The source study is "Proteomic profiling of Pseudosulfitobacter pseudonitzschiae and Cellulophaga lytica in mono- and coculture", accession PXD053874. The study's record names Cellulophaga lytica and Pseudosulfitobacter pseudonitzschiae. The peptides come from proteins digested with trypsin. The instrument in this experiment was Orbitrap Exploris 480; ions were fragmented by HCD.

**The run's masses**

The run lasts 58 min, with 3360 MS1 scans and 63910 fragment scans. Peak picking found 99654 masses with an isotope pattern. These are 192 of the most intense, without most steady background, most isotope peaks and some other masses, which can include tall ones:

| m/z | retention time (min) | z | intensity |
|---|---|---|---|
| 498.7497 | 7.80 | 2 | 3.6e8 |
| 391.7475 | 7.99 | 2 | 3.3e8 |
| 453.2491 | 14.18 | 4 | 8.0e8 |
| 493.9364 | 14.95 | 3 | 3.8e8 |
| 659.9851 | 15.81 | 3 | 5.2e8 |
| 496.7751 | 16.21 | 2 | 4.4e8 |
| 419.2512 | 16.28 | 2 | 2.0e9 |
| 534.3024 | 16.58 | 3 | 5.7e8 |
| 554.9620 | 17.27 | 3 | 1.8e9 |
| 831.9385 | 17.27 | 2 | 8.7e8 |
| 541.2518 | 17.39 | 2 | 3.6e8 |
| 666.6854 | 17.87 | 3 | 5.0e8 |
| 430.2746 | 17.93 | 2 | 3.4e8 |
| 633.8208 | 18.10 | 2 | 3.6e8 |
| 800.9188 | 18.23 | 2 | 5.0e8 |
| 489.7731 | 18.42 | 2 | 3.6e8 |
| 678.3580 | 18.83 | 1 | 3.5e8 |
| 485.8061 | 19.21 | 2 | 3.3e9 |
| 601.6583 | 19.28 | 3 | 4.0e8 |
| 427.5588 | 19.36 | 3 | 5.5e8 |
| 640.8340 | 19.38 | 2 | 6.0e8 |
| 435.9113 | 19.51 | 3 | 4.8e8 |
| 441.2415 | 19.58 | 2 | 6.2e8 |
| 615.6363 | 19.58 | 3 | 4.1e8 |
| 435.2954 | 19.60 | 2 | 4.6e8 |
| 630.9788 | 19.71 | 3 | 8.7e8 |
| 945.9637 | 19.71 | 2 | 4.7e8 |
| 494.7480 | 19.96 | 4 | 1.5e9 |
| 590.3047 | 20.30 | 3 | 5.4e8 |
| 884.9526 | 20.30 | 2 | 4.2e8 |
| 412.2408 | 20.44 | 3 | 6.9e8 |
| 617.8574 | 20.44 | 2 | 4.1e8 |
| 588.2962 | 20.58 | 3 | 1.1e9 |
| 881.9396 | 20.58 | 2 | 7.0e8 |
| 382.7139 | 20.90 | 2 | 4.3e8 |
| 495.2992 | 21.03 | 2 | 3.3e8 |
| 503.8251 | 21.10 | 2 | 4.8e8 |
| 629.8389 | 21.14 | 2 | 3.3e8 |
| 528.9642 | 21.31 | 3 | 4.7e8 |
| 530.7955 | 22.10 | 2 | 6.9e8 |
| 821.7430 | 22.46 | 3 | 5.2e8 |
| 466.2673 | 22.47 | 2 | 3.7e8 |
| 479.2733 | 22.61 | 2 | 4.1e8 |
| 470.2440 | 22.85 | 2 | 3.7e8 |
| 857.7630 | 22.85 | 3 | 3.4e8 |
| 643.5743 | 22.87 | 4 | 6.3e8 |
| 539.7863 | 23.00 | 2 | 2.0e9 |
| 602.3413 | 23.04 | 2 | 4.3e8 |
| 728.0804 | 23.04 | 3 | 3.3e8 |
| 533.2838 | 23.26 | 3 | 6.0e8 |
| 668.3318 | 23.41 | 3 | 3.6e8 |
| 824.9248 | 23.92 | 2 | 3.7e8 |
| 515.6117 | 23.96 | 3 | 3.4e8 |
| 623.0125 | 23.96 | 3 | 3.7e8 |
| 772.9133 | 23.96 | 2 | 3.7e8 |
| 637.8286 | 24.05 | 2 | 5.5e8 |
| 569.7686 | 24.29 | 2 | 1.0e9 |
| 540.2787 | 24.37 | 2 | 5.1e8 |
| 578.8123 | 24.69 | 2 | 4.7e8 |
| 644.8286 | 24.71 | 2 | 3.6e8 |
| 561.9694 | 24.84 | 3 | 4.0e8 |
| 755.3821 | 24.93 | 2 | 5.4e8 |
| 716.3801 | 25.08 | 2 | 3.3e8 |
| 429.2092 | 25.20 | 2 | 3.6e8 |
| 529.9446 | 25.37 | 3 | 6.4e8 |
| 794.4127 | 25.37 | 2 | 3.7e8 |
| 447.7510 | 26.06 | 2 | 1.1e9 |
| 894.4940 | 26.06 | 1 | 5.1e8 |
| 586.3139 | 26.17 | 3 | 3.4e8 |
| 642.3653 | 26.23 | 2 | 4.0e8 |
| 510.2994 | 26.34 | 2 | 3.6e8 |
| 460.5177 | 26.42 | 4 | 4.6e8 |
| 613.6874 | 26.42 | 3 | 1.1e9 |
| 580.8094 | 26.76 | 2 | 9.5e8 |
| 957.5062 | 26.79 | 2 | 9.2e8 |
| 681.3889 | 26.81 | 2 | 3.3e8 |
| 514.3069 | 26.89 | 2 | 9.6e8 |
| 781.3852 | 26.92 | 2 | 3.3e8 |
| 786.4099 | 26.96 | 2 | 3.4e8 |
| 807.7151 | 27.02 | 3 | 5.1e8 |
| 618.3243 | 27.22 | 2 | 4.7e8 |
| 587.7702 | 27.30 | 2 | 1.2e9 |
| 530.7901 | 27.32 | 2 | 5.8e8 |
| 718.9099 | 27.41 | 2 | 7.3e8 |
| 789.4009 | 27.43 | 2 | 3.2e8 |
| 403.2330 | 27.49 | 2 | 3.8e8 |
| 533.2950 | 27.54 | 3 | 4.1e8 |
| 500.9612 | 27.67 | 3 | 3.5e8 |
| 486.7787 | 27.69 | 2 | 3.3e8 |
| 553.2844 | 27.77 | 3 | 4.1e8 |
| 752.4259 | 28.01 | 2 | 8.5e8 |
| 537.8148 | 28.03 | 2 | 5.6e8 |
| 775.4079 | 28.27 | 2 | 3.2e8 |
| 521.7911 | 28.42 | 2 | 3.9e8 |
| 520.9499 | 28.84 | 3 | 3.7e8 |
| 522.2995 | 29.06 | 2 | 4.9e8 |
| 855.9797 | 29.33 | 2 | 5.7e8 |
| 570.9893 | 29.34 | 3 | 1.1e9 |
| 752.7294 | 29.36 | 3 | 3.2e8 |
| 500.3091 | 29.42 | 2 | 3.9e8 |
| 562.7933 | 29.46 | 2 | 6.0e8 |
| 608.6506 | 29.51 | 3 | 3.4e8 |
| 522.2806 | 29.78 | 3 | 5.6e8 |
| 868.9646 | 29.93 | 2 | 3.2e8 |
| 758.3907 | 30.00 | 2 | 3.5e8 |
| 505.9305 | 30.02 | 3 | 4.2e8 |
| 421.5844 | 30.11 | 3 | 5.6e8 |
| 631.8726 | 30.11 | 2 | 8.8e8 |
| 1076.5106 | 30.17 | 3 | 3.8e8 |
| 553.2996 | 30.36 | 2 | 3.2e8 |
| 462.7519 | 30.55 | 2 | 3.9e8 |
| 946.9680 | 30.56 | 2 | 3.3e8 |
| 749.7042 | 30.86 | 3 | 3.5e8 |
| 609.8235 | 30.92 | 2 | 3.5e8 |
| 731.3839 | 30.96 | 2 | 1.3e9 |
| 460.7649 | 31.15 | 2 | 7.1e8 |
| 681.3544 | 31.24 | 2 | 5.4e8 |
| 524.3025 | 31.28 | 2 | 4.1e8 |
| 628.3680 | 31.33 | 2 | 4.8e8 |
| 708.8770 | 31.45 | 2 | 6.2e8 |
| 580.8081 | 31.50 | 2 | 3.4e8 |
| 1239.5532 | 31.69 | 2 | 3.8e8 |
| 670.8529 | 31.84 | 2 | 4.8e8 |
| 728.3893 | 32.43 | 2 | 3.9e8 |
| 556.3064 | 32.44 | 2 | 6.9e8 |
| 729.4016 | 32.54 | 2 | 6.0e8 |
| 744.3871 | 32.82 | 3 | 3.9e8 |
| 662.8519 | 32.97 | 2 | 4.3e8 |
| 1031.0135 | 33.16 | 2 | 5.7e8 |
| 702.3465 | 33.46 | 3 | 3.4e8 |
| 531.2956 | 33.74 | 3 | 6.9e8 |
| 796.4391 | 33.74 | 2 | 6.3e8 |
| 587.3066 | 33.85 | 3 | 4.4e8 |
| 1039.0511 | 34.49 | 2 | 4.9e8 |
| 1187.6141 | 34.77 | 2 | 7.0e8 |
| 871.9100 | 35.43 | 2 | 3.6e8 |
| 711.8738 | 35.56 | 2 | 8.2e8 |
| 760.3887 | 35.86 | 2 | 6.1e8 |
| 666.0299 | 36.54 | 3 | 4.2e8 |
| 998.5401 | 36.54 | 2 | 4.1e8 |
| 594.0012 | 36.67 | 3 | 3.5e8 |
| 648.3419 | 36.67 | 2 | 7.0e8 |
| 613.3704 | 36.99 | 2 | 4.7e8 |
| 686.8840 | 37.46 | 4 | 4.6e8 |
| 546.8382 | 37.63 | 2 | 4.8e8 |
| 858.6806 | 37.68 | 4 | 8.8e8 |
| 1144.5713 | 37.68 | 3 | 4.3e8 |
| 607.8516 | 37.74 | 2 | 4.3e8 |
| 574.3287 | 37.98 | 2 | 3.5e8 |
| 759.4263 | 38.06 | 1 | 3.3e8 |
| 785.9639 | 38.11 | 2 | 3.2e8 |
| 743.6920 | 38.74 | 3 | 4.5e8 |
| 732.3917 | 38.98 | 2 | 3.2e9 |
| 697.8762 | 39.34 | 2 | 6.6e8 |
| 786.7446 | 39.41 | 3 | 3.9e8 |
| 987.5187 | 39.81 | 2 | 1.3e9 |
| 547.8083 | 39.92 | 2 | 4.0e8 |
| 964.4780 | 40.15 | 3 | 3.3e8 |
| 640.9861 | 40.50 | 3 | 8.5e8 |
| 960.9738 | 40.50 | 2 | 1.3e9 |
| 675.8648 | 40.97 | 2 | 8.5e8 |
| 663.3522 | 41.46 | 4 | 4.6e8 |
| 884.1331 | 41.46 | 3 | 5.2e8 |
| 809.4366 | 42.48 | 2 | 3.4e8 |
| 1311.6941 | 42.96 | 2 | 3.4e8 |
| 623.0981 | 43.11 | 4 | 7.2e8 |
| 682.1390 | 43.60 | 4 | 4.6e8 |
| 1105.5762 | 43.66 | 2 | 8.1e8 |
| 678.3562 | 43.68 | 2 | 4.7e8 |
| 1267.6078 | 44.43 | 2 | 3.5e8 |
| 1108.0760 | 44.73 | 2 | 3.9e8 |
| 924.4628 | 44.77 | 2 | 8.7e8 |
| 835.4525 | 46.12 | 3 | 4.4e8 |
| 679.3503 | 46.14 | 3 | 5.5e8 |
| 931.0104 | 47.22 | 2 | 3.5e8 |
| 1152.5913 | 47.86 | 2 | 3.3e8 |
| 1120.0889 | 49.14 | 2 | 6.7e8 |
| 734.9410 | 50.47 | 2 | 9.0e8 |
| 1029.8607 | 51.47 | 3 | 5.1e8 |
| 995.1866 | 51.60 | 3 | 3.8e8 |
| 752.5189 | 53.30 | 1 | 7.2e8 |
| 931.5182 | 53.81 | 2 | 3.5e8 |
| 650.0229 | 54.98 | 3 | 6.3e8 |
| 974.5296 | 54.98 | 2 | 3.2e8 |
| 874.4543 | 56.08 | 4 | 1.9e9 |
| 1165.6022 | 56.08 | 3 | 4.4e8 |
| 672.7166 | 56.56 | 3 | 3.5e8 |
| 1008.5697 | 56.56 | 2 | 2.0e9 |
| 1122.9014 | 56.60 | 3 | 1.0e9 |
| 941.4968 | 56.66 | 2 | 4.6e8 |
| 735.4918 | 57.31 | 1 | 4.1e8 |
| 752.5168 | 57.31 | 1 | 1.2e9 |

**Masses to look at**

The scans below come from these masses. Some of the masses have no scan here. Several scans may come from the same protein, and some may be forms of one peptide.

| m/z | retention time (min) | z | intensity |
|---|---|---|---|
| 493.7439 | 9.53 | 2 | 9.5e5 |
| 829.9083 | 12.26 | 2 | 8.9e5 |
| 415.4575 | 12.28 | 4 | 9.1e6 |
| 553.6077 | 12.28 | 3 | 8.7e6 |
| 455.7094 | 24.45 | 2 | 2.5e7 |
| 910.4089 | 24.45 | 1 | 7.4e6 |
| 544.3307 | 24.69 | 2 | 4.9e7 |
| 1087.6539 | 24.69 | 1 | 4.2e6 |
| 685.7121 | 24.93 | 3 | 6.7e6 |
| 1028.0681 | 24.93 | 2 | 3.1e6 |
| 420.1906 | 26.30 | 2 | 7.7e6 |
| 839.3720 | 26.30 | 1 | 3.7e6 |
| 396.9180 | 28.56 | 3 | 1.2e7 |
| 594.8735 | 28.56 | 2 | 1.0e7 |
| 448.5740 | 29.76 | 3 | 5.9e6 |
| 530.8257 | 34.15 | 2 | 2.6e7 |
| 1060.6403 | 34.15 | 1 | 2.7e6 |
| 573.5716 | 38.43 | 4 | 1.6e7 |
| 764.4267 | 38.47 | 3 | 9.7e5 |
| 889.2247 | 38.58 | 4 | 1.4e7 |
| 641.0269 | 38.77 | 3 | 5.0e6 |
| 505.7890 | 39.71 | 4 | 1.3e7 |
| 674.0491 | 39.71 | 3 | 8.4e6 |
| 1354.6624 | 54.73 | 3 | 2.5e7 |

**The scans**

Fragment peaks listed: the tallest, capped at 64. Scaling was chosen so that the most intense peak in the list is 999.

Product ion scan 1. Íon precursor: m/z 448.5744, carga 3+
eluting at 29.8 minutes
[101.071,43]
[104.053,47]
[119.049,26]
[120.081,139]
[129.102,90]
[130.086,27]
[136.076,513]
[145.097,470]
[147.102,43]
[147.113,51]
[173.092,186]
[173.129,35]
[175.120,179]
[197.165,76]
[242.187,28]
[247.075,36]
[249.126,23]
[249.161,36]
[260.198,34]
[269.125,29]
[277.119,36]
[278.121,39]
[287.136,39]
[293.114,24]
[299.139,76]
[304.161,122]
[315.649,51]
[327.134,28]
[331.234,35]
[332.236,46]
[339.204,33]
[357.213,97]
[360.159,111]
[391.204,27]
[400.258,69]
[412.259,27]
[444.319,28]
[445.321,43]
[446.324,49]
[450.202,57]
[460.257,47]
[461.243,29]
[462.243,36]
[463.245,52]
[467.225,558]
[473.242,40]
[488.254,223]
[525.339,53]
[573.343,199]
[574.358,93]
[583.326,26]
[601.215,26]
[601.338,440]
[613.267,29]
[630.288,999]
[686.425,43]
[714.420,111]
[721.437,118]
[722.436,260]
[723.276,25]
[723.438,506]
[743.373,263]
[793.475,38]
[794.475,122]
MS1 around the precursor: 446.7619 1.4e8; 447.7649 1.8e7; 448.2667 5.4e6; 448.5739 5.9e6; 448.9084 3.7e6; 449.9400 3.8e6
ID: KLDMIIYYER (very strong, 99%)
Source protein: DNA-directed RNA polymerase subunit beta' (rpoC, F0RA29)
What each peak is:
- y4, 630.29
- y3, 467.23
- immonium Y, 136.08
- b5, 601.34
- y5, 743.37
- b4, 488.25
- a5, 573.34
- y1, 175.12
- y2, 304.16
- LDM internal, 360.16
- b6, 714.42
- b3, 357.21
- YY-CO internal, 299.14
- y3-NH3, 450.20
- y4^2+, 315.65
- a4, 460.26
- immonium M, 104.05
- a6, 686.43
- LDMI internal, 473.24
- y2-NH3, 287.14
- DM internal, 247.08
- b3-H2O, 339.20
- y4-NH3, 613.27
- b2, 242.19
- YY internal, 327.13
- b5-H2O, 583.33
- YE internal, 293.11

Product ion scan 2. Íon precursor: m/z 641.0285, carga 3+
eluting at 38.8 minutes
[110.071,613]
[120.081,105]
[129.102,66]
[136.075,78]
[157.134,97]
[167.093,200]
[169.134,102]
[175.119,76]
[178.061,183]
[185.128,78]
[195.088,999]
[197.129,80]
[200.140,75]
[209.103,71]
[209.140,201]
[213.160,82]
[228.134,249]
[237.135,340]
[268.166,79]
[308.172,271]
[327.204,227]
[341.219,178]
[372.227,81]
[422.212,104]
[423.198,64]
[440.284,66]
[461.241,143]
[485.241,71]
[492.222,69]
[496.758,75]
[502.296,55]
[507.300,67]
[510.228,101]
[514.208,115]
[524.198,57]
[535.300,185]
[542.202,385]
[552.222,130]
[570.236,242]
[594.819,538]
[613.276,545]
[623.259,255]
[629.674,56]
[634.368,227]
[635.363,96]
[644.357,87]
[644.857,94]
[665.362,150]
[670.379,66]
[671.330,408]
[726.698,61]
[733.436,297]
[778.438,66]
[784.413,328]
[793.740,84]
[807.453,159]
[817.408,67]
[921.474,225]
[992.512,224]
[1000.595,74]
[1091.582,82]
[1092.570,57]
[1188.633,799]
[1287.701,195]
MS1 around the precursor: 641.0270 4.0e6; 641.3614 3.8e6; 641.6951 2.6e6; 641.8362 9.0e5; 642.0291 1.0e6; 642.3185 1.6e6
ID: GHINLVVPVAHIWYFR (very strong, 99%)
Source protein: DNA-directed RNA polymerase subunit beta' (rpoC, F0RA29)
What each peak is:
- b2, 195.09
- y9, 1188.63
- immonium H, 110.07
- y9^2+, 594.82
- y4, 671.33
- y5, 784.41
- b7, 733.44
- b3, 308.17
- IN internal, 228.13
- NLV internal, 327.20
- b6, 634.37
- y6, 921.47
- y7, 992.51
- a2, 167.09
- y10, 1287.70
- b5, 535.30
- INL internal, 341.22
- y13^2+, 807.45
- y6^2+, 461.24
- immonium F, 120.08
- b4, 422.21
- VP-CO internal, 169.13
- y10^2+ iso1, 644.86
- y10^2+, 644.36
- y8, 1091.58
- LV internal, 213.16
- VP internal, 197.13
- PVA internal, 268.17
- immonium Y, 136.08
- y1, 175.12
- y7^2+, 496.76
- IN-CO internal, 200.14
- b10, 1000.60
- AH internal, 209.10
- a5, 507.30
- INLV internal, 440.28

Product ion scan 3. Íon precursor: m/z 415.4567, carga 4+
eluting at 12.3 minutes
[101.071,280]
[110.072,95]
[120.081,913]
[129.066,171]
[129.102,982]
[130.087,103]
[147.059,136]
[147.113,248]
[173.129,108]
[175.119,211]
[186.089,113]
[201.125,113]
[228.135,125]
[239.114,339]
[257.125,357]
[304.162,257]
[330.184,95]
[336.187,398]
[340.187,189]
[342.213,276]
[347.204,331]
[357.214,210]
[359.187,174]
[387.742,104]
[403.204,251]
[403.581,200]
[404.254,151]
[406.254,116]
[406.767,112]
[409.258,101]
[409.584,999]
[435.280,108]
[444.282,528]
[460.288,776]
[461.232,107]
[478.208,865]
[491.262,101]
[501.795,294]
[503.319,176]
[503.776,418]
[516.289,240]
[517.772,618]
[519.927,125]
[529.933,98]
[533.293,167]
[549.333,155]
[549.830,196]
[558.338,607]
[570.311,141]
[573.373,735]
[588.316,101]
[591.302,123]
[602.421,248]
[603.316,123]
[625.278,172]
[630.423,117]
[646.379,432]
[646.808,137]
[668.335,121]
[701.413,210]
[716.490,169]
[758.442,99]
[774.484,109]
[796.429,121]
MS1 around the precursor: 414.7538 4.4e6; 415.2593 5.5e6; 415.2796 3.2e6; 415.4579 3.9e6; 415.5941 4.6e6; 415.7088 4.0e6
ID: THKPERDGLFC[+71.0371]ER (strong, 90%)
Source protein: DNA-directed RNA polymerase subunit beta' (rpoC, F0RA29)
What each peak is:
- immonium F, 120.08
- y3, 478.21
- b9^2+, 517.77
- b2, 239.11
- y2, 304.16
- y1, 175.12
- y4, 625.28
- y10^2+, 646.81
- y12^3+, 519.93
- b10^2+, 591.30
- PERDGL internal, 668.34
- b8^2+, 461.23
- immonium H, 110.07
Probable co-eluting peptide: AGQIITAR [z=2] - b2 129.07, b3 257.13, y3 347.20, y4 460.29, y5 573.37

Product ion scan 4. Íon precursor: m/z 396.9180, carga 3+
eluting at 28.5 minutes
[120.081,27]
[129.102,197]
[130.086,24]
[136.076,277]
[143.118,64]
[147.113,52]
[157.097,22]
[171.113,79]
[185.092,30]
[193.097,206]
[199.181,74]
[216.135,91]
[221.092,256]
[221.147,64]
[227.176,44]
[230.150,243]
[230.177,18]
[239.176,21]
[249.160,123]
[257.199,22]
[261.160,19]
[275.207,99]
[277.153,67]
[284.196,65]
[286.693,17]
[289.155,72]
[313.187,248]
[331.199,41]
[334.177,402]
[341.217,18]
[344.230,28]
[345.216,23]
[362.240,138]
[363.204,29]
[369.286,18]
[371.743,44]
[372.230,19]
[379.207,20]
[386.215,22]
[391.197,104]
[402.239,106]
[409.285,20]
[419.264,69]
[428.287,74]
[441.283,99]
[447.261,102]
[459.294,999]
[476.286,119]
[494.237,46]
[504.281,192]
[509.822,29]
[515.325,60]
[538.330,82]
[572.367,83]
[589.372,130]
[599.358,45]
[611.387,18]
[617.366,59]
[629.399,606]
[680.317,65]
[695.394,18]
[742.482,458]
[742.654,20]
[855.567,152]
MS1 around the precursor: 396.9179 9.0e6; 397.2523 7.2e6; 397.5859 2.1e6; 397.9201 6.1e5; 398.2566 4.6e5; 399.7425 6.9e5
ID: IGYLLGLPSKK (very strong, 99%)
Source protein: DNA-directed RNA polymerase subunit beta' (rpoC, F0RA29)
What each peak is:
- y4, 459.29
- y6, 629.40
- y7, 742.48
- b3, 334.18
- immonium Y, 136.08
- GY internal, 221.09
- PSK internal, 313.19
- y4^2+, 230.15
- GY-CO internal, 193.10
- y1-H2O, 129.10
- y8, 855.57
- y3, 362.24
- a6, 589.37
- YL-CO internal, 249.16
- b4, 447.26
- y4-H2O, 441.28
- y2, 275.21
- SK internal, 216.14
- y10^2+, 538.33
- b2, 171.11
- LL-CO internal, 199.18
- y8^2+, 428.29
- a4, 419.26
- YL internal, 277.15
- LLG internal, 284.20
- a2, 143.12
- y4-H2O^2+, 221.15
- b6, 617.37
- y1, 147.11
- b6-H2O, 599.36
- LL internal, 227.18
- y7^2+, 371.74
- PS internal, 185.09
- y9^2+, 509.82
- y3-H2O, 344.23
- y1-NH3, 130.09
- y3-NH3, 345.22
- y2-H2O, 257.20
- PS-CO internal, 157.10
- y6-H2O, 611.39
- y5^2+, 286.69

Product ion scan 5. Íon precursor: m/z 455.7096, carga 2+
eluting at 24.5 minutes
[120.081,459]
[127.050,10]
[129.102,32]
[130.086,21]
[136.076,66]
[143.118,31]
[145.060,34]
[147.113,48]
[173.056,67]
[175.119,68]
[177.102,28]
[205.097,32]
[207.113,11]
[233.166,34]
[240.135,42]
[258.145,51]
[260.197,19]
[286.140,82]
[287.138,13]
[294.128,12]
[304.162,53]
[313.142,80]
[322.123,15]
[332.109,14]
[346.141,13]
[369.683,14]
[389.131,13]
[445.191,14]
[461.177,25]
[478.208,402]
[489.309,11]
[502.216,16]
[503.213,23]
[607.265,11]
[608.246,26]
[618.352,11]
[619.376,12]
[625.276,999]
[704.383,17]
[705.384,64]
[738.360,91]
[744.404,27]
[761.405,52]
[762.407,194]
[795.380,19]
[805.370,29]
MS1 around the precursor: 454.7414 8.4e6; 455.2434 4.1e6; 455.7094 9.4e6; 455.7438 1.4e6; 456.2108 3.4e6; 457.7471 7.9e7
Compared with scan 3, the neutral mass is about 748.39 Da lighter. Shared peaks include that scan's y1, y2, y3 and y4.
ID: DGLFC[+71.0371]ER (strong, 90%)
Source protein: DNA-directed RNA polymerase subunit beta' (rpoC, F0RA29)
What each peak is:
- y4, 625.28
- immonium F, 120.08
- y3, 478.21
- y5, 738.36
- b3, 286.14
- y4^2+, 313.14
- y1, 175.12
- b2, 173.06
- y2, 304.16
- a3, 258.15
- a2, 145.06
- y4-NH3, 608.25
- y3-NH3, 461.18
- y6, 795.38
- FC[+71.0371] internal, 322.12
- y5^2+, 369.68
- y2-NH3, 287.14
- FC[+71.0371]-CO internal, 294.13
- y4-H2O, 607.27

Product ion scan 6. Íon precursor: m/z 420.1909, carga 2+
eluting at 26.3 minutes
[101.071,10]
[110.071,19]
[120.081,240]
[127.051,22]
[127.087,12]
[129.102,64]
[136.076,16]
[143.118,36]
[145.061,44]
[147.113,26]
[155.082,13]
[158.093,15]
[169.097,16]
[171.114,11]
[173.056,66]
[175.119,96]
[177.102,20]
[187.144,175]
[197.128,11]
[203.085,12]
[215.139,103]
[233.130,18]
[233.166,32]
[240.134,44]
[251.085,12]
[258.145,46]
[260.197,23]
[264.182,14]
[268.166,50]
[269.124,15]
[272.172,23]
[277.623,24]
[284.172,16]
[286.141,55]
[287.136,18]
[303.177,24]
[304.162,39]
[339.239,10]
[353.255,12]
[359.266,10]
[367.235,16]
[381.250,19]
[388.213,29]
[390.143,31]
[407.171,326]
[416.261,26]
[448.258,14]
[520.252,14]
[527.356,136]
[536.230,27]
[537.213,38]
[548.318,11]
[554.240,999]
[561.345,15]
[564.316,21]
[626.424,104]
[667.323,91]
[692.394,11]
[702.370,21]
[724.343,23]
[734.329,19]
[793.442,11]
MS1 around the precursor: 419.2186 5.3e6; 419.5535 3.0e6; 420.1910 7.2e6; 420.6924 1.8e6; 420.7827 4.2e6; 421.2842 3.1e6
Relative to scan 5, this peptide measures about 71.04 Da lighter. Shared peaks include that scan's b2, b3, y1 and y2. Moved by the same mass, divided by the ion's charge: scan 5's y3 to 407.17, y4 to 554.24, y4^2+ to 277.62, y5 to 667.32, y6 to 724.34.
ID: DGLFCER (strong, 90%)
Source protein: DNA-directed RNA polymerase subunit beta' (rpoC, F0RA29)
What each peak is:
- y4, 554.24
- y3, 407.17
- immonium F, 120.08
- y1, 175.12
- y5, 667.32
- b2, 173.06
- b3, 286.14
- a3, 258.15
- a2, 145.06
- y2, 304.16
- y4-NH3, 537.21
- GL-CO internal, 143.12
- y3-NH3, 390.14
- y4-H2O, 536.23
- y4^2+, 277.62
- y6, 724.34
- y2-NH3, 287.14
- y1-NH3, 158.09
- FC internal, 251.09
- GL internal, 171.11

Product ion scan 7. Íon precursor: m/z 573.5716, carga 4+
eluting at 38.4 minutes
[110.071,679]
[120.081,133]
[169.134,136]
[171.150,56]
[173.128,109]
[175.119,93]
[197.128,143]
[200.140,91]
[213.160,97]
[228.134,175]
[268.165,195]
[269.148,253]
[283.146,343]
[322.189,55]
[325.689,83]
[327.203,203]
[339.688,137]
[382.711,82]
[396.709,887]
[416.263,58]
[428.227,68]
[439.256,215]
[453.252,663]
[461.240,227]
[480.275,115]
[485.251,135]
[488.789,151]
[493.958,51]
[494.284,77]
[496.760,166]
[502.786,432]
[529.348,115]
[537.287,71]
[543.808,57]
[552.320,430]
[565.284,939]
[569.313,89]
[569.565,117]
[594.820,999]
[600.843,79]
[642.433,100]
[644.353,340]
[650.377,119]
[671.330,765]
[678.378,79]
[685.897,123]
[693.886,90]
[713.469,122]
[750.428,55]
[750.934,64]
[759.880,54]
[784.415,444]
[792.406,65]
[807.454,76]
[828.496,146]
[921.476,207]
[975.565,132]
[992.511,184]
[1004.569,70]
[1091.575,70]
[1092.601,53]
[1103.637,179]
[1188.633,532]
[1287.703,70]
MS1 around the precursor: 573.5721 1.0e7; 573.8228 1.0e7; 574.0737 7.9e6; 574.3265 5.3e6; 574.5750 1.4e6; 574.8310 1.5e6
Against scan 2, this peptide measures about 370.19 Da heavier. Recurring here: scan 2's y7, y7^2+, y8, y9, y9^2+, y10, y10^2+ and y13^2+. Moved by the same mass: that scan's b2 to 565.28 (b5 here), b4 to 792.41 (b7 here), b6 to 1004.57 (b9 here), b7 to 1103.64 (b10 here).
ID: DRVGHINLVVPVAHIWYFR (very strong, 99%)
Source protein: DNA-directed RNA polymerase subunit beta' (rpoC, F0RA29)
What each peak is:
- y9^2+, 594.82
- b5, 565.28
- b7^2+, 396.71
- y4, 671.33
- immonium H, 110.07
- b8^2+, 453.25
- y9, 1188.63
- y5, 784.42
- b9^2+, 502.79
- b10^2+, 552.32
- b5^2+, 283.15
- y10^2+, 644.35
- y6^2+, 461.24
- y6, 921.48
- NLV internal, 327.20
- PVA internal, 268.17
- y7, 992.51
- b10, 1103.64
- IN internal, 228.13
- y7^2+, 496.76
- VP internal, 197.13
- b6^2+, 339.69
- VP-CO internal, 169.13
- y3, 485.25
- immonium F, 120.08
- b13^2+, 685.90
- b12^2+, 650.38
- precursor-NH3^4+ iso1, 569.57
- LV internal, 213.16
- y1, 175.12
- IN-CO internal, 200.14
- y11^2+, 693.89
- precursor-NH3^4+, 569.31
- b11^2+, 600.84
- y13^2+, 807.45
- a5, 537.29
- y8, 1091.58
- b9, 1004.57
- y10, 1287.70
- b4, 428.23
- b7, 792.41
- y12^2+ iso1, 750.93
- b10-NH3^2+, 543.81
- y12^2+, 750.43
- y2, 322.19
Probable co-eluting peptide: ATFDALLQIR [z=2] - y3 416.26, y4 529.35, y5 642.43, y6 713.47, y7 828.50, y8 975.57

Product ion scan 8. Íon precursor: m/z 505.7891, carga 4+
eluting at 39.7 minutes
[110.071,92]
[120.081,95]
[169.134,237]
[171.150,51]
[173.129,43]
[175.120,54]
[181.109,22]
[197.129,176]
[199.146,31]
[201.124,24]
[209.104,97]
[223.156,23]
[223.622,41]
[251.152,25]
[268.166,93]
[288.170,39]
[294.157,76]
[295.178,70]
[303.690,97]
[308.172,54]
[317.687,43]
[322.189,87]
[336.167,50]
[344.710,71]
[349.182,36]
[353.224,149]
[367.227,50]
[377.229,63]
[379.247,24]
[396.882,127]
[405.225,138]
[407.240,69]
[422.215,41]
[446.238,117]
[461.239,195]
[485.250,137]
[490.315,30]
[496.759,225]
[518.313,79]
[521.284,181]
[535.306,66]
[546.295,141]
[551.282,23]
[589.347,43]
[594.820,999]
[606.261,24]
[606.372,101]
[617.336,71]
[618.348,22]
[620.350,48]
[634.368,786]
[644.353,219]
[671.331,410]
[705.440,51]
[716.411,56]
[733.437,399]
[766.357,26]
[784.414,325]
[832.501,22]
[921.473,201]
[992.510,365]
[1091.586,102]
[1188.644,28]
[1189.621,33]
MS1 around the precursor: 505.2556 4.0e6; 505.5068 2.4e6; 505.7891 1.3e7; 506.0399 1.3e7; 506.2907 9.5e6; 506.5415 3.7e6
Against scan 2, this peptide measures about 99.06 Da heavier. Shared peaks include scan 2's y6, y6^2+, y7, y7^2+, y8, y9, y9^2+ and y10^2+. Moved by the same mass: scan 2's b2 to 294.16 (b3 here), b3 to 407.24 (b4 here), b4 to 521.28 (b5 here), b5 to 634.37 (b6 here), b6 to 733.44 (b7 here).
ID: VGHINLVVPVAHIWYFR (very strong, 99%)
Source protein: DNA-directed RNA polymerase subunit beta' (rpoC, F0RA29)
What each peak is:
- y9^2+, 594.82
- b6, 634.37
- y4, 671.33
- b7, 733.44
- y7, 992.51
- y5, 784.41
- VP-CO internal, 169.13
- y7^2+, 496.76
- y10^2+, 644.35
- y6, 921.47
- y6^2+, 461.24
- b5, 521.28
- VP internal, 197.13
- y8^2+, 546.30
- PVAH internal, 405.23
- y3, 485.25
- y9^3+, 396.88
- y8, 1091.59
- a6, 606.37
- AH internal, 209.10
- immonium F, 120.08
- PVA internal, 268.17
- immonium H, 110.07
- y2, 322.19
- PVAHI internal, 518.31
- b3, 294.16
- b6-NH3, 617.34
- b4, 407.24
- b7-NH3, 716.41
- GHI internal, 308.17
- y1, 175.12
- VV-CO internal, 171.15
- a7, 705.44
- y4^2+, 336.17
- b6^2+, 317.69
- GHIN internal, 422.22
- VV internal, 199.15
- y9, 1188.64
- HI internal, 251.15
- a4, 379.25
- HI-CO internal, 223.16
- AH-CO internal, 181.11
- b8, 832.50

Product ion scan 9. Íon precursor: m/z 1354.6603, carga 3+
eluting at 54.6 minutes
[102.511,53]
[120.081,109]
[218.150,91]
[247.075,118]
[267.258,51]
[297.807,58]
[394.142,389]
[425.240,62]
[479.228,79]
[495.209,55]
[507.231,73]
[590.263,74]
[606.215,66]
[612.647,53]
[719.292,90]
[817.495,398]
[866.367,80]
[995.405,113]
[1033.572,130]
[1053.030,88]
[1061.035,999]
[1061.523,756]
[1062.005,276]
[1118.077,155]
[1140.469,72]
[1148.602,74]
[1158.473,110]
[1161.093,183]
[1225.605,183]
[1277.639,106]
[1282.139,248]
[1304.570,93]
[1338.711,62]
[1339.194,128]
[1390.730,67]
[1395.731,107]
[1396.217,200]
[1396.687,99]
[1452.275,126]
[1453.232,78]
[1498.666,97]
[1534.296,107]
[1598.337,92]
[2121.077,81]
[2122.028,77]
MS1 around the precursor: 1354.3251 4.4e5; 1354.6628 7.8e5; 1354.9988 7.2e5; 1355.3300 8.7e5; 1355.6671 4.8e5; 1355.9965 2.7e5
ID: MDFLTEEEYLNILESIPVENQYLEDTDPNKFIAK with an M+1 precursor (moderate, 65%); or MDFLTEEEYLN[+0.9840]ILESIPVENQYLEDTDPNKFIAK (very weak, 30%)
Deamidation and a 13C precursor both add about 1 Da.
Source protein: DNA-directed RNA polymerase subunit beta' (rpoC, F0RA29)
What each peak is for the first candidate:
- y18^2+, 1061.04
- y7, 817.50
- b3, 394.14
- y22^2+, 1282.14
- y20^2+, 1161.09
- y21^2+, 1225.61
- y9, 1033.57
- y25^2+, 1452.28
- b2, 247.08
- b8, 995.41
- b9, 1158.47
- immonium F, 120.08
- y24^2+, 1395.73
- y11, 1277.64
- b12, 1498.67
- y27^2+, 1598.34
- y2, 218.15
- y18, 2121.08
- b7, 866.37
- y10, 1148.60
- b5-H2O, 590.26
- b4, 507.23
- b9-H2O, 1140.47
- y12, 1390.73
- y23^2+, 1338.71

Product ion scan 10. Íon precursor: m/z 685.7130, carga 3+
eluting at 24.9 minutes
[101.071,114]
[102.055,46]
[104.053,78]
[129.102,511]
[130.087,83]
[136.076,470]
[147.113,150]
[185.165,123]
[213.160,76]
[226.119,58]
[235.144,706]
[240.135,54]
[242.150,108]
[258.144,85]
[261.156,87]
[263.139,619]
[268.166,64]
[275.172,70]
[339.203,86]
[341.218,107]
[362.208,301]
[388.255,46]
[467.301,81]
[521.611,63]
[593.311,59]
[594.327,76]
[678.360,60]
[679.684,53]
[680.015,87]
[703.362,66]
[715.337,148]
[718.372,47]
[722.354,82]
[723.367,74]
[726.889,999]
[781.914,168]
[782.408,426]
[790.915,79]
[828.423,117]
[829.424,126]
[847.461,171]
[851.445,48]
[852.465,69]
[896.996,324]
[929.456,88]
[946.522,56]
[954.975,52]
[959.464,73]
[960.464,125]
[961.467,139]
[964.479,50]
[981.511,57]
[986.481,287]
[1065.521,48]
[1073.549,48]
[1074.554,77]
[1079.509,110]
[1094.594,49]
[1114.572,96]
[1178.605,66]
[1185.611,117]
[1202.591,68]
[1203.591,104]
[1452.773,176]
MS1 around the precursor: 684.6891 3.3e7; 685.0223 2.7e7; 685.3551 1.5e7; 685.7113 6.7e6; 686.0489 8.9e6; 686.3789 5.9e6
ID: YVVIQPGIAKGPEGEEIQK (very strong, 99%)
Source protein: DNA-directed RNA polymerase subunit beta' (rpoC, F0RA29)
What each peak is:
- y14^2+, 726.89
- a2, 235.14
- b2, 263.14
- y1-H2O, 129.10
- immonium Y, 136.08
- y15-NH3^2+, 782.41
- y17^2+, 897.00
- b3, 362.21
- y9, 986.48
- y14, 1452.77
- y16^2+, 847.46
- y15-H2O^2+, 781.91
- y1, 147.11
- VI-CO internal, 185.17
- y11, 1185.61
- immonium Q, 101.07
- IQ internal, 242.15
- VIQ internal, 341.22
- y10, 1114.57
- y8, 929.46
- IQP internal, 339.20
- y2-NH3, 258.14
- y1-NH3, 130.09
- PGIAK internal, 467.30
- y15^2+, 790.92
- VI internal, 213.16
- y2, 275.17
- y6, 703.36
- PGI internal, 268.17
- y13^2+, 678.36
- y11^2+, 593.31
- QP internal, 226.12
- y18^2+, 946.52
- y14-NH3^2+, 718.37
- y3, 388.26
- immonium E, 102.06

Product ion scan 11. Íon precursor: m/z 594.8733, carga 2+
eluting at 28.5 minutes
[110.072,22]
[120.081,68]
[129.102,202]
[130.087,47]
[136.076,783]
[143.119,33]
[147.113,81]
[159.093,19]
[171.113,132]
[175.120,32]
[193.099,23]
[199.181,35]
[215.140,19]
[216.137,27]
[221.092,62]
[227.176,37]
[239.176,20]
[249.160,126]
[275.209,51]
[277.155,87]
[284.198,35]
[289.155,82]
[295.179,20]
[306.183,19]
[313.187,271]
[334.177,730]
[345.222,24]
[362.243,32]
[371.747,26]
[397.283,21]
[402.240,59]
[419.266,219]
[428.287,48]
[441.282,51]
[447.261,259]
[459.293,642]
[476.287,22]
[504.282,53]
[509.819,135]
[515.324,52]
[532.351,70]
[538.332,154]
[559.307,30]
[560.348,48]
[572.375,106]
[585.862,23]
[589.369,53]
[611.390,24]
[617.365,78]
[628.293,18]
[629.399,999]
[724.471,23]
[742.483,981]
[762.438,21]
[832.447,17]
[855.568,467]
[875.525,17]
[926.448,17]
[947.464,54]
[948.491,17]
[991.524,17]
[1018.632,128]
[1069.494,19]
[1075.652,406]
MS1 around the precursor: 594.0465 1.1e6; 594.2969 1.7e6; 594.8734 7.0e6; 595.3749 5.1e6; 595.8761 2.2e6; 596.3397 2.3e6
The same neutral mass as scan 4, at another charge and at about the same time. The peaks in common include scan 4's y4, y6, y7, y7^2+, y8, y8^2+, y9^2+ and y10^2+.
ID: IGYLLGLPSKK (very strong, 99%)
Source protein: DNA-directed RNA polymerase subunit beta' (rpoC, F0RA29)
What each peak is:
- y6, 629.40
- y7, 742.48
- immonium Y, 136.08
- b3, 334.18
- y4, 459.29
- y8, 855.57
- y10, 1075.65
- PSK internal, 313.19
- b4, 447.26
- a4, 419.27
- y1-H2O, 129.10
- y10^2+, 538.33
- y9^2+, 509.82
- b2, 171.11
- y9, 1018.63
- YL-CO internal, 249.16
- y5, 572.38
- YL internal, 277.16
- y1, 147.11
- b6, 617.37
- a5, 532.35
- GY internal, 221.09
- a6, 589.37
- y4-H2O, 441.28
- y2, 275.21
- y8^2+, 428.29
- b5, 560.35
- y1-NH3, 130.09
- LL internal, 227.18
- LLG internal, 284.20
- LL-CO internal, 199.18
- a2, 143.12
- y3, 362.24
- SK internal, 216.14
- y7^2+, 371.75
- y6-H2O, 611.39
- GY-CO internal, 193.10
- precursor-H2O^2+, 585.86
- y7-H2O, 724.47
- LLGL internal, 397.28
- PSK-H2O internal, 295.18
- a3, 306.18

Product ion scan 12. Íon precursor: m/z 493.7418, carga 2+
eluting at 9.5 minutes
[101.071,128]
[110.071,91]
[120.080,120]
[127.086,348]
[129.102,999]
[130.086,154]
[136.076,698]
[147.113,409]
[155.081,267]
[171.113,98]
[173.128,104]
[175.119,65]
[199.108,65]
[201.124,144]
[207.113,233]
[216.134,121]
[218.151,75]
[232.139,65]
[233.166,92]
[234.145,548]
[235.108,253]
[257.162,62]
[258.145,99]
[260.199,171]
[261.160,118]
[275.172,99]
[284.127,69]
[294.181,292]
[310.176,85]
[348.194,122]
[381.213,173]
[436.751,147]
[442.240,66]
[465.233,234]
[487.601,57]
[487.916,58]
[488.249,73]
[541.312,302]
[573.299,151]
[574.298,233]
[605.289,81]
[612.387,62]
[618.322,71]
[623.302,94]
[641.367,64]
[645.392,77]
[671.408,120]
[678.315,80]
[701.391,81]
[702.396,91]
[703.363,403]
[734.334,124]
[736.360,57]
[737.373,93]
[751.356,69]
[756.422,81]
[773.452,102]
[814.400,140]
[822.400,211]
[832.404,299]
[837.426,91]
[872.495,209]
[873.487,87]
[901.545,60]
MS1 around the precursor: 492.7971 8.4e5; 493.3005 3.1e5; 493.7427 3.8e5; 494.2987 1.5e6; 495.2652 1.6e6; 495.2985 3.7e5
Against scan 10, this peptide measures about 1068.65 Da lighter. The peaks in common include scan 10's y1, y2 and y6.
ID: GPEGEEIQK (moderate, 80%); or another sequence or form (very weak, 20%)
Source protein: DNA-directed RNA polymerase subunit beta' (rpoC, F0RA29), if the peptide is right
What each peak is:
- y1-H2O, 129.10
- y1, 147.11
- y6, 703.36
- a2, 127.09
- y7, 832.40
- b2, 155.08
- y8^2+, 465.23
- y1-NH3, 130.09
- y7-H2O, 814.40
- immonium Q, 101.07
- y2, 275.17
- y2-NH3, 258.15
- b3, 284.13
- y2-H2O, 257.16

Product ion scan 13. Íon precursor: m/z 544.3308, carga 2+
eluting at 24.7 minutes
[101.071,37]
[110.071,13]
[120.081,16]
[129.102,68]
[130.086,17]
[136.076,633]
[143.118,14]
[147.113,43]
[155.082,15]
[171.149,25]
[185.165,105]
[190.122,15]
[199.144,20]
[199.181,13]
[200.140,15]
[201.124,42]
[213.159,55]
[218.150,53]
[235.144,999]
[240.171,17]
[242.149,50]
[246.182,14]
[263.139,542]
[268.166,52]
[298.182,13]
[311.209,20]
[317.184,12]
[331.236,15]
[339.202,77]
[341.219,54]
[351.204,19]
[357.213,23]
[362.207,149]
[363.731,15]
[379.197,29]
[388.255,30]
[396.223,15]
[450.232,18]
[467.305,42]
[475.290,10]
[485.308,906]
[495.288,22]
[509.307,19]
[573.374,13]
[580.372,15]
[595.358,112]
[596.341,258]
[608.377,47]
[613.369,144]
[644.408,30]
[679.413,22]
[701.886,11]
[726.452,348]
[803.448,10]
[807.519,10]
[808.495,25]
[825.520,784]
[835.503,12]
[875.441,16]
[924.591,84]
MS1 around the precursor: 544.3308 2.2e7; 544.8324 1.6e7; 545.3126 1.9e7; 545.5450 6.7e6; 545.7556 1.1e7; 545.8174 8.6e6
Against scan 10, the neutral mass is about 967.47 Da lighter. The peaks in common include that scan's b2, b3 and y1. Moved by the same mass, divided by the ion's charge: scan 10's y14 to 485.31 (y5 here), y16^2+ to 363.73 (y7^2+ here).
ID: YVVIQPGIAK (very strong, 99%)
Source protein: DNA-directed RNA polymerase subunit beta' (rpoC, F0RA29)
What each peak is:
- a2, 235.14
- y5, 485.31
- y8, 825.52
- immonium Y, 136.08
- b2, 263.14
- y7, 726.45
- y6-NH3, 596.34
- b3, 362.21
- y6, 613.37
- VI-CO internal, 185.17
- y9, 924.59
- IQP internal, 339.20
- y1-H2O, 129.10
- VI internal, 213.16
- VIQ internal, 341.22
- y2, 218.15
- PGI internal, 268.17
- IQ internal, 242.15
- y1, 147.11
- y2-NH3, 201.12
- immonium Q, 101.07
- y4, 388.26
- VV-CO internal, 171.15
- y8-NH3, 808.50
- VV internal, 199.14
- y1-NH3, 130.09
- PG internal, 155.08
- y7^2+, 363.73
- IQPG internal, 396.22
- y3, 331.24
- y2-H2O, 200.14
- b4, 475.29

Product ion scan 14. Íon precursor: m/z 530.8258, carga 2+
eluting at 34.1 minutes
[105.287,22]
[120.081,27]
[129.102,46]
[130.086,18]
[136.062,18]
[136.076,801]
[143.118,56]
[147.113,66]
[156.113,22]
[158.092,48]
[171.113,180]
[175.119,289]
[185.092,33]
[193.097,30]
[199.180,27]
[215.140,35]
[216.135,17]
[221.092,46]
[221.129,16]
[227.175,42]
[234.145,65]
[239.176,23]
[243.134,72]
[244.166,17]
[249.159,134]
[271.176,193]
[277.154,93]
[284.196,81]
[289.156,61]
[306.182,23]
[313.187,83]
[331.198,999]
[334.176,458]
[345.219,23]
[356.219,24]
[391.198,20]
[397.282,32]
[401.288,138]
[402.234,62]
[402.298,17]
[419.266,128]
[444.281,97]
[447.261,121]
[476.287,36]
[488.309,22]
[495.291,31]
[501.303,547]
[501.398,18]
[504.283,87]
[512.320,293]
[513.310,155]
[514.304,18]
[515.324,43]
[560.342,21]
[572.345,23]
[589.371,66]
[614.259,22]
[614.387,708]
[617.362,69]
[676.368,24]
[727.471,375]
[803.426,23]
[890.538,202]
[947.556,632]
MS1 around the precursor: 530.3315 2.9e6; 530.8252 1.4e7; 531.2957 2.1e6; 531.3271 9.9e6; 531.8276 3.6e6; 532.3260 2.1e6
Compared with scan 11, the neutral mass is about 128.10 Da lighter. Shared peaks include scan 11's b2, b3, b4, b5, b6 and y1. Shifted by that mass: scan 11's y3 to 234.15 (y2 here), y4 to 331.20 (y3 here), y5 to 444.28 (y4 here), y6 to 501.30 (y5 here), y7 to 614.39 (y6 here).
ID: IGYLLGLPSK (very strong, 99%)
Source protein: DNA-directed RNA polymerase subunit beta' (rpoC, F0RA29)
What each peak is:
- y3, 331.20
- immonium Y, 136.08
- y6, 614.39
- y9, 947.56
- y5, 501.30
- b3, 334.18
- y7, 727.47
- y8, 890.54
- b2, 171.11
- YL-CO internal, 249.16
- a4, 419.27
- b4, 447.26
- y4, 444.28
- YL internal, 277.15
- y3-H2O, 313.19
- LLG internal, 284.20
- b6, 617.36
- y1, 147.11
- a6, 589.37
- y2, 234.15
- a2, 143.12
- y1-H2O, 129.10
- GY internal, 221.09
- LL internal, 227.18
- PS internal, 185.09
- LLGL internal, 397.28
- GY-CO internal, 193.10
- LL-CO internal, 199.18
- a3, 306.18
- b5, 560.34
- y1-NH3, 130.09
- y2-H2O, 216.14

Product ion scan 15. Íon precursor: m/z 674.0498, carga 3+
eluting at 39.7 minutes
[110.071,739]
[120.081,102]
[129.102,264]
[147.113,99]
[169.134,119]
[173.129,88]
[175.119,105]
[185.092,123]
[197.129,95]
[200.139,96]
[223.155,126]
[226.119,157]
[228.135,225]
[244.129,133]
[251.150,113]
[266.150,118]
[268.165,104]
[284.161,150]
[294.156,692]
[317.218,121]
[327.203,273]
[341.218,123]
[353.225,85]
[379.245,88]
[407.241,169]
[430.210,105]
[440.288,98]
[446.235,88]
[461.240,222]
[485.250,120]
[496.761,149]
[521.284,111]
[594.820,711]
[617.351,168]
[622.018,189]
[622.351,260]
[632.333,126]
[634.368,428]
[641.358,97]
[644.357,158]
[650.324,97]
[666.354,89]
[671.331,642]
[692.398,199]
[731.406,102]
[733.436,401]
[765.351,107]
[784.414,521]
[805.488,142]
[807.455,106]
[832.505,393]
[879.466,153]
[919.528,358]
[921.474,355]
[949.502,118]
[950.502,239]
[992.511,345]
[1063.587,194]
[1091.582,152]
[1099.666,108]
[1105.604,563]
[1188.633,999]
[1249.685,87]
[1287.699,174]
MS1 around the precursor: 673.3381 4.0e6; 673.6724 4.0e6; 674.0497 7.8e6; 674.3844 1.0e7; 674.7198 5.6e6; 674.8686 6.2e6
Same neutral mass as scan 8, in a different charge state and at about the same time. Shared peaks include that scan's y6, y6^2+, y7, y7^2+, y8, y9, y9^2+ and y10^2+.
ID: VGHINLVVPVAHIWYFR (very strong, 99%)
Source protein: DNA-directed RNA polymerase subunit beta' (rpoC, F0RA29)
What each peak is:
- y9, 1188.63
- immonium H, 110.07
- y9^2+, 594.82
- b3, 294.16
- y4, 671.33
- y5, 784.41
- b6, 634.37
- b7, 733.44
- b8, 832.51
- y6, 921.47
- y7, 992.51
- NLV internal, 327.20
- a2, 129.10
- y15^3+ iso1, 622.35
- IN internal, 228.14
- y6^2+, 461.24
- y15^3+, 622.02
- y10, 1287.70
- b4, 407.24
- y10^2+, 644.36
- y8, 1091.58
- y7^2+, 496.76
- HI-CO internal, 223.16
- INL internal, 341.22
- y3, 485.25
- VP-CO internal, 169.13
- HI internal, 251.15
- b5, 521.28
- b11, 1099.67
- y13^2+, 807.46
- y1, 175.12
- PVA internal, 268.17
- immonium F, 120.08
- INLV internal, 440.29
- IN-CO internal, 200.14
- VP internal, 197.13
- a4, 379.25

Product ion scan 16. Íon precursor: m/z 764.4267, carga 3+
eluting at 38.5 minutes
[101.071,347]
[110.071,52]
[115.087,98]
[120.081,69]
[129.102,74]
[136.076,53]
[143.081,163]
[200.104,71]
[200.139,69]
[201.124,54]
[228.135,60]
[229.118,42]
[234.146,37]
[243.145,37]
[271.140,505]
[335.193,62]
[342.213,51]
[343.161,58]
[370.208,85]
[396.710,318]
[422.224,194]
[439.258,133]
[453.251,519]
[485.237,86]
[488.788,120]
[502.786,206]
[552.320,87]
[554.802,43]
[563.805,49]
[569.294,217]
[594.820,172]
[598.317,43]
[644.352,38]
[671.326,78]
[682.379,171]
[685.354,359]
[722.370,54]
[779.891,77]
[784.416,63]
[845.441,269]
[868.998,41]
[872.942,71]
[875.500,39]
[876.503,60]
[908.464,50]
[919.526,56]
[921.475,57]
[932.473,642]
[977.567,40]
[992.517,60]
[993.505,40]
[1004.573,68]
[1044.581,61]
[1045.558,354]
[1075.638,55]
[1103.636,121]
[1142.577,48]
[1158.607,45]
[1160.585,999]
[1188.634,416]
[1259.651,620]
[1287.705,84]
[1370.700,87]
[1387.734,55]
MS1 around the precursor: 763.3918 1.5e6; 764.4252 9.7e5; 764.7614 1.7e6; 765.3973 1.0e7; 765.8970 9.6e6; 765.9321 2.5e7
The same neutral mass as scan 7, at another charge and at about the same time. Shared peaks include that scan's y4, y5, y6, y7, y9, y9^2+, y10 and y10^2+.
ID: DRVGHINLVVPVAHIWYFR (strong, 90%)
Source protein: DNA-directed RNA polymerase subunit beta' (rpoC, F0RA29)
What each peak is:
- b8^2+, 453.25
- y9, 1188.63
- b7^2+, 396.71
- b9^2+, 502.79
- y9^2+, 594.82
- b10, 1103.64
- b10^2+, 552.32
- y10, 1287.71
- y4, 671.33
- immonium F, 120.08
- b9, 1004.57
- y5, 784.42
- y7, 992.52
- y6, 921.48
- a10, 1075.64
- immonium Y, 136.08
- immonium H, 110.07
- y10^2+, 644.35

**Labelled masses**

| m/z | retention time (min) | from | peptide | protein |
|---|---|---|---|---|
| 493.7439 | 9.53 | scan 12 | GPEGEEIQK (uncertain) | rpoC, if the peptide is right |
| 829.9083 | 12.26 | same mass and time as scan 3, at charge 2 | THKPERDGLFC[+71.0371]ER | rpoC |
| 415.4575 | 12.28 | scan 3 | THKPERDGLFC[+71.0371]ER | rpoC |
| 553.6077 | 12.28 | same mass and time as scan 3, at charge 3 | THKPERDGLFC[+71.0371]ER | rpoC |
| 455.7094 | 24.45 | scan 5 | DGLFC[+71.0371]ER | rpoC |
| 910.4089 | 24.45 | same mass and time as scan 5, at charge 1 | DGLFC[+71.0371]ER | rpoC |
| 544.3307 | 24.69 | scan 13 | YVVIQPGIAK | rpoC |
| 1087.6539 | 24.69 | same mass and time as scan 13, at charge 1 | YVVIQPGIAK | rpoC |
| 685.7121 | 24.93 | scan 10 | YVVIQPGIAKGPEGEEIQK | rpoC |
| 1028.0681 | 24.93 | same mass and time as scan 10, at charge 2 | YVVIQPGIAKGPEGEEIQK | rpoC |
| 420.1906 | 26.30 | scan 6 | DGLFCER | rpoC |
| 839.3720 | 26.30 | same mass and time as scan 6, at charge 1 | DGLFCER | rpoC |
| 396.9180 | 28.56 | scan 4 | IGYLLGLPSKK | rpoC |
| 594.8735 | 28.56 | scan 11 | IGYLLGLPSKK | rpoC |
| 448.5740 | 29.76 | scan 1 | KLDMIIYYER | rpoC |
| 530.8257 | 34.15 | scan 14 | IGYLLGLPSK | rpoC |
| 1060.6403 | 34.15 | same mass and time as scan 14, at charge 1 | IGYLLGLPSK | rpoC |
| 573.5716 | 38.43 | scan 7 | DRVGHINLVVPVAHIWYFR | rpoC |
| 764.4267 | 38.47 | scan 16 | DRVGHINLVVPVAHIWYFR | rpoC |
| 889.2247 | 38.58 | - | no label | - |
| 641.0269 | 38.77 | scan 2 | GHINLVVPVAHIWYFR | rpoC |
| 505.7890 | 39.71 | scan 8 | VGHINLVVPVAHIWYFR | rpoC |
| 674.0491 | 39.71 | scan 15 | VGHINLVVPVAHIWYFR | rpoC |
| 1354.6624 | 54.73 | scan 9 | MDFLTEEEYLNILESIPVENQYLEDTDPNKFIAK with an M+1 precursor (uncertain) | rpoC |

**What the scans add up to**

- Scans 1, 2, 3, 4, 5, 6, 7, 8, 9, 10, 11, 13, 14, 15 and 16: 11 peptides of DNA-directed RNA polymerase subunit beta' (rpoC, F0RA29). These scans cover residues 44-56, 96-114 and 120-192 of its 1432 residues. Scan 12 may belong here too.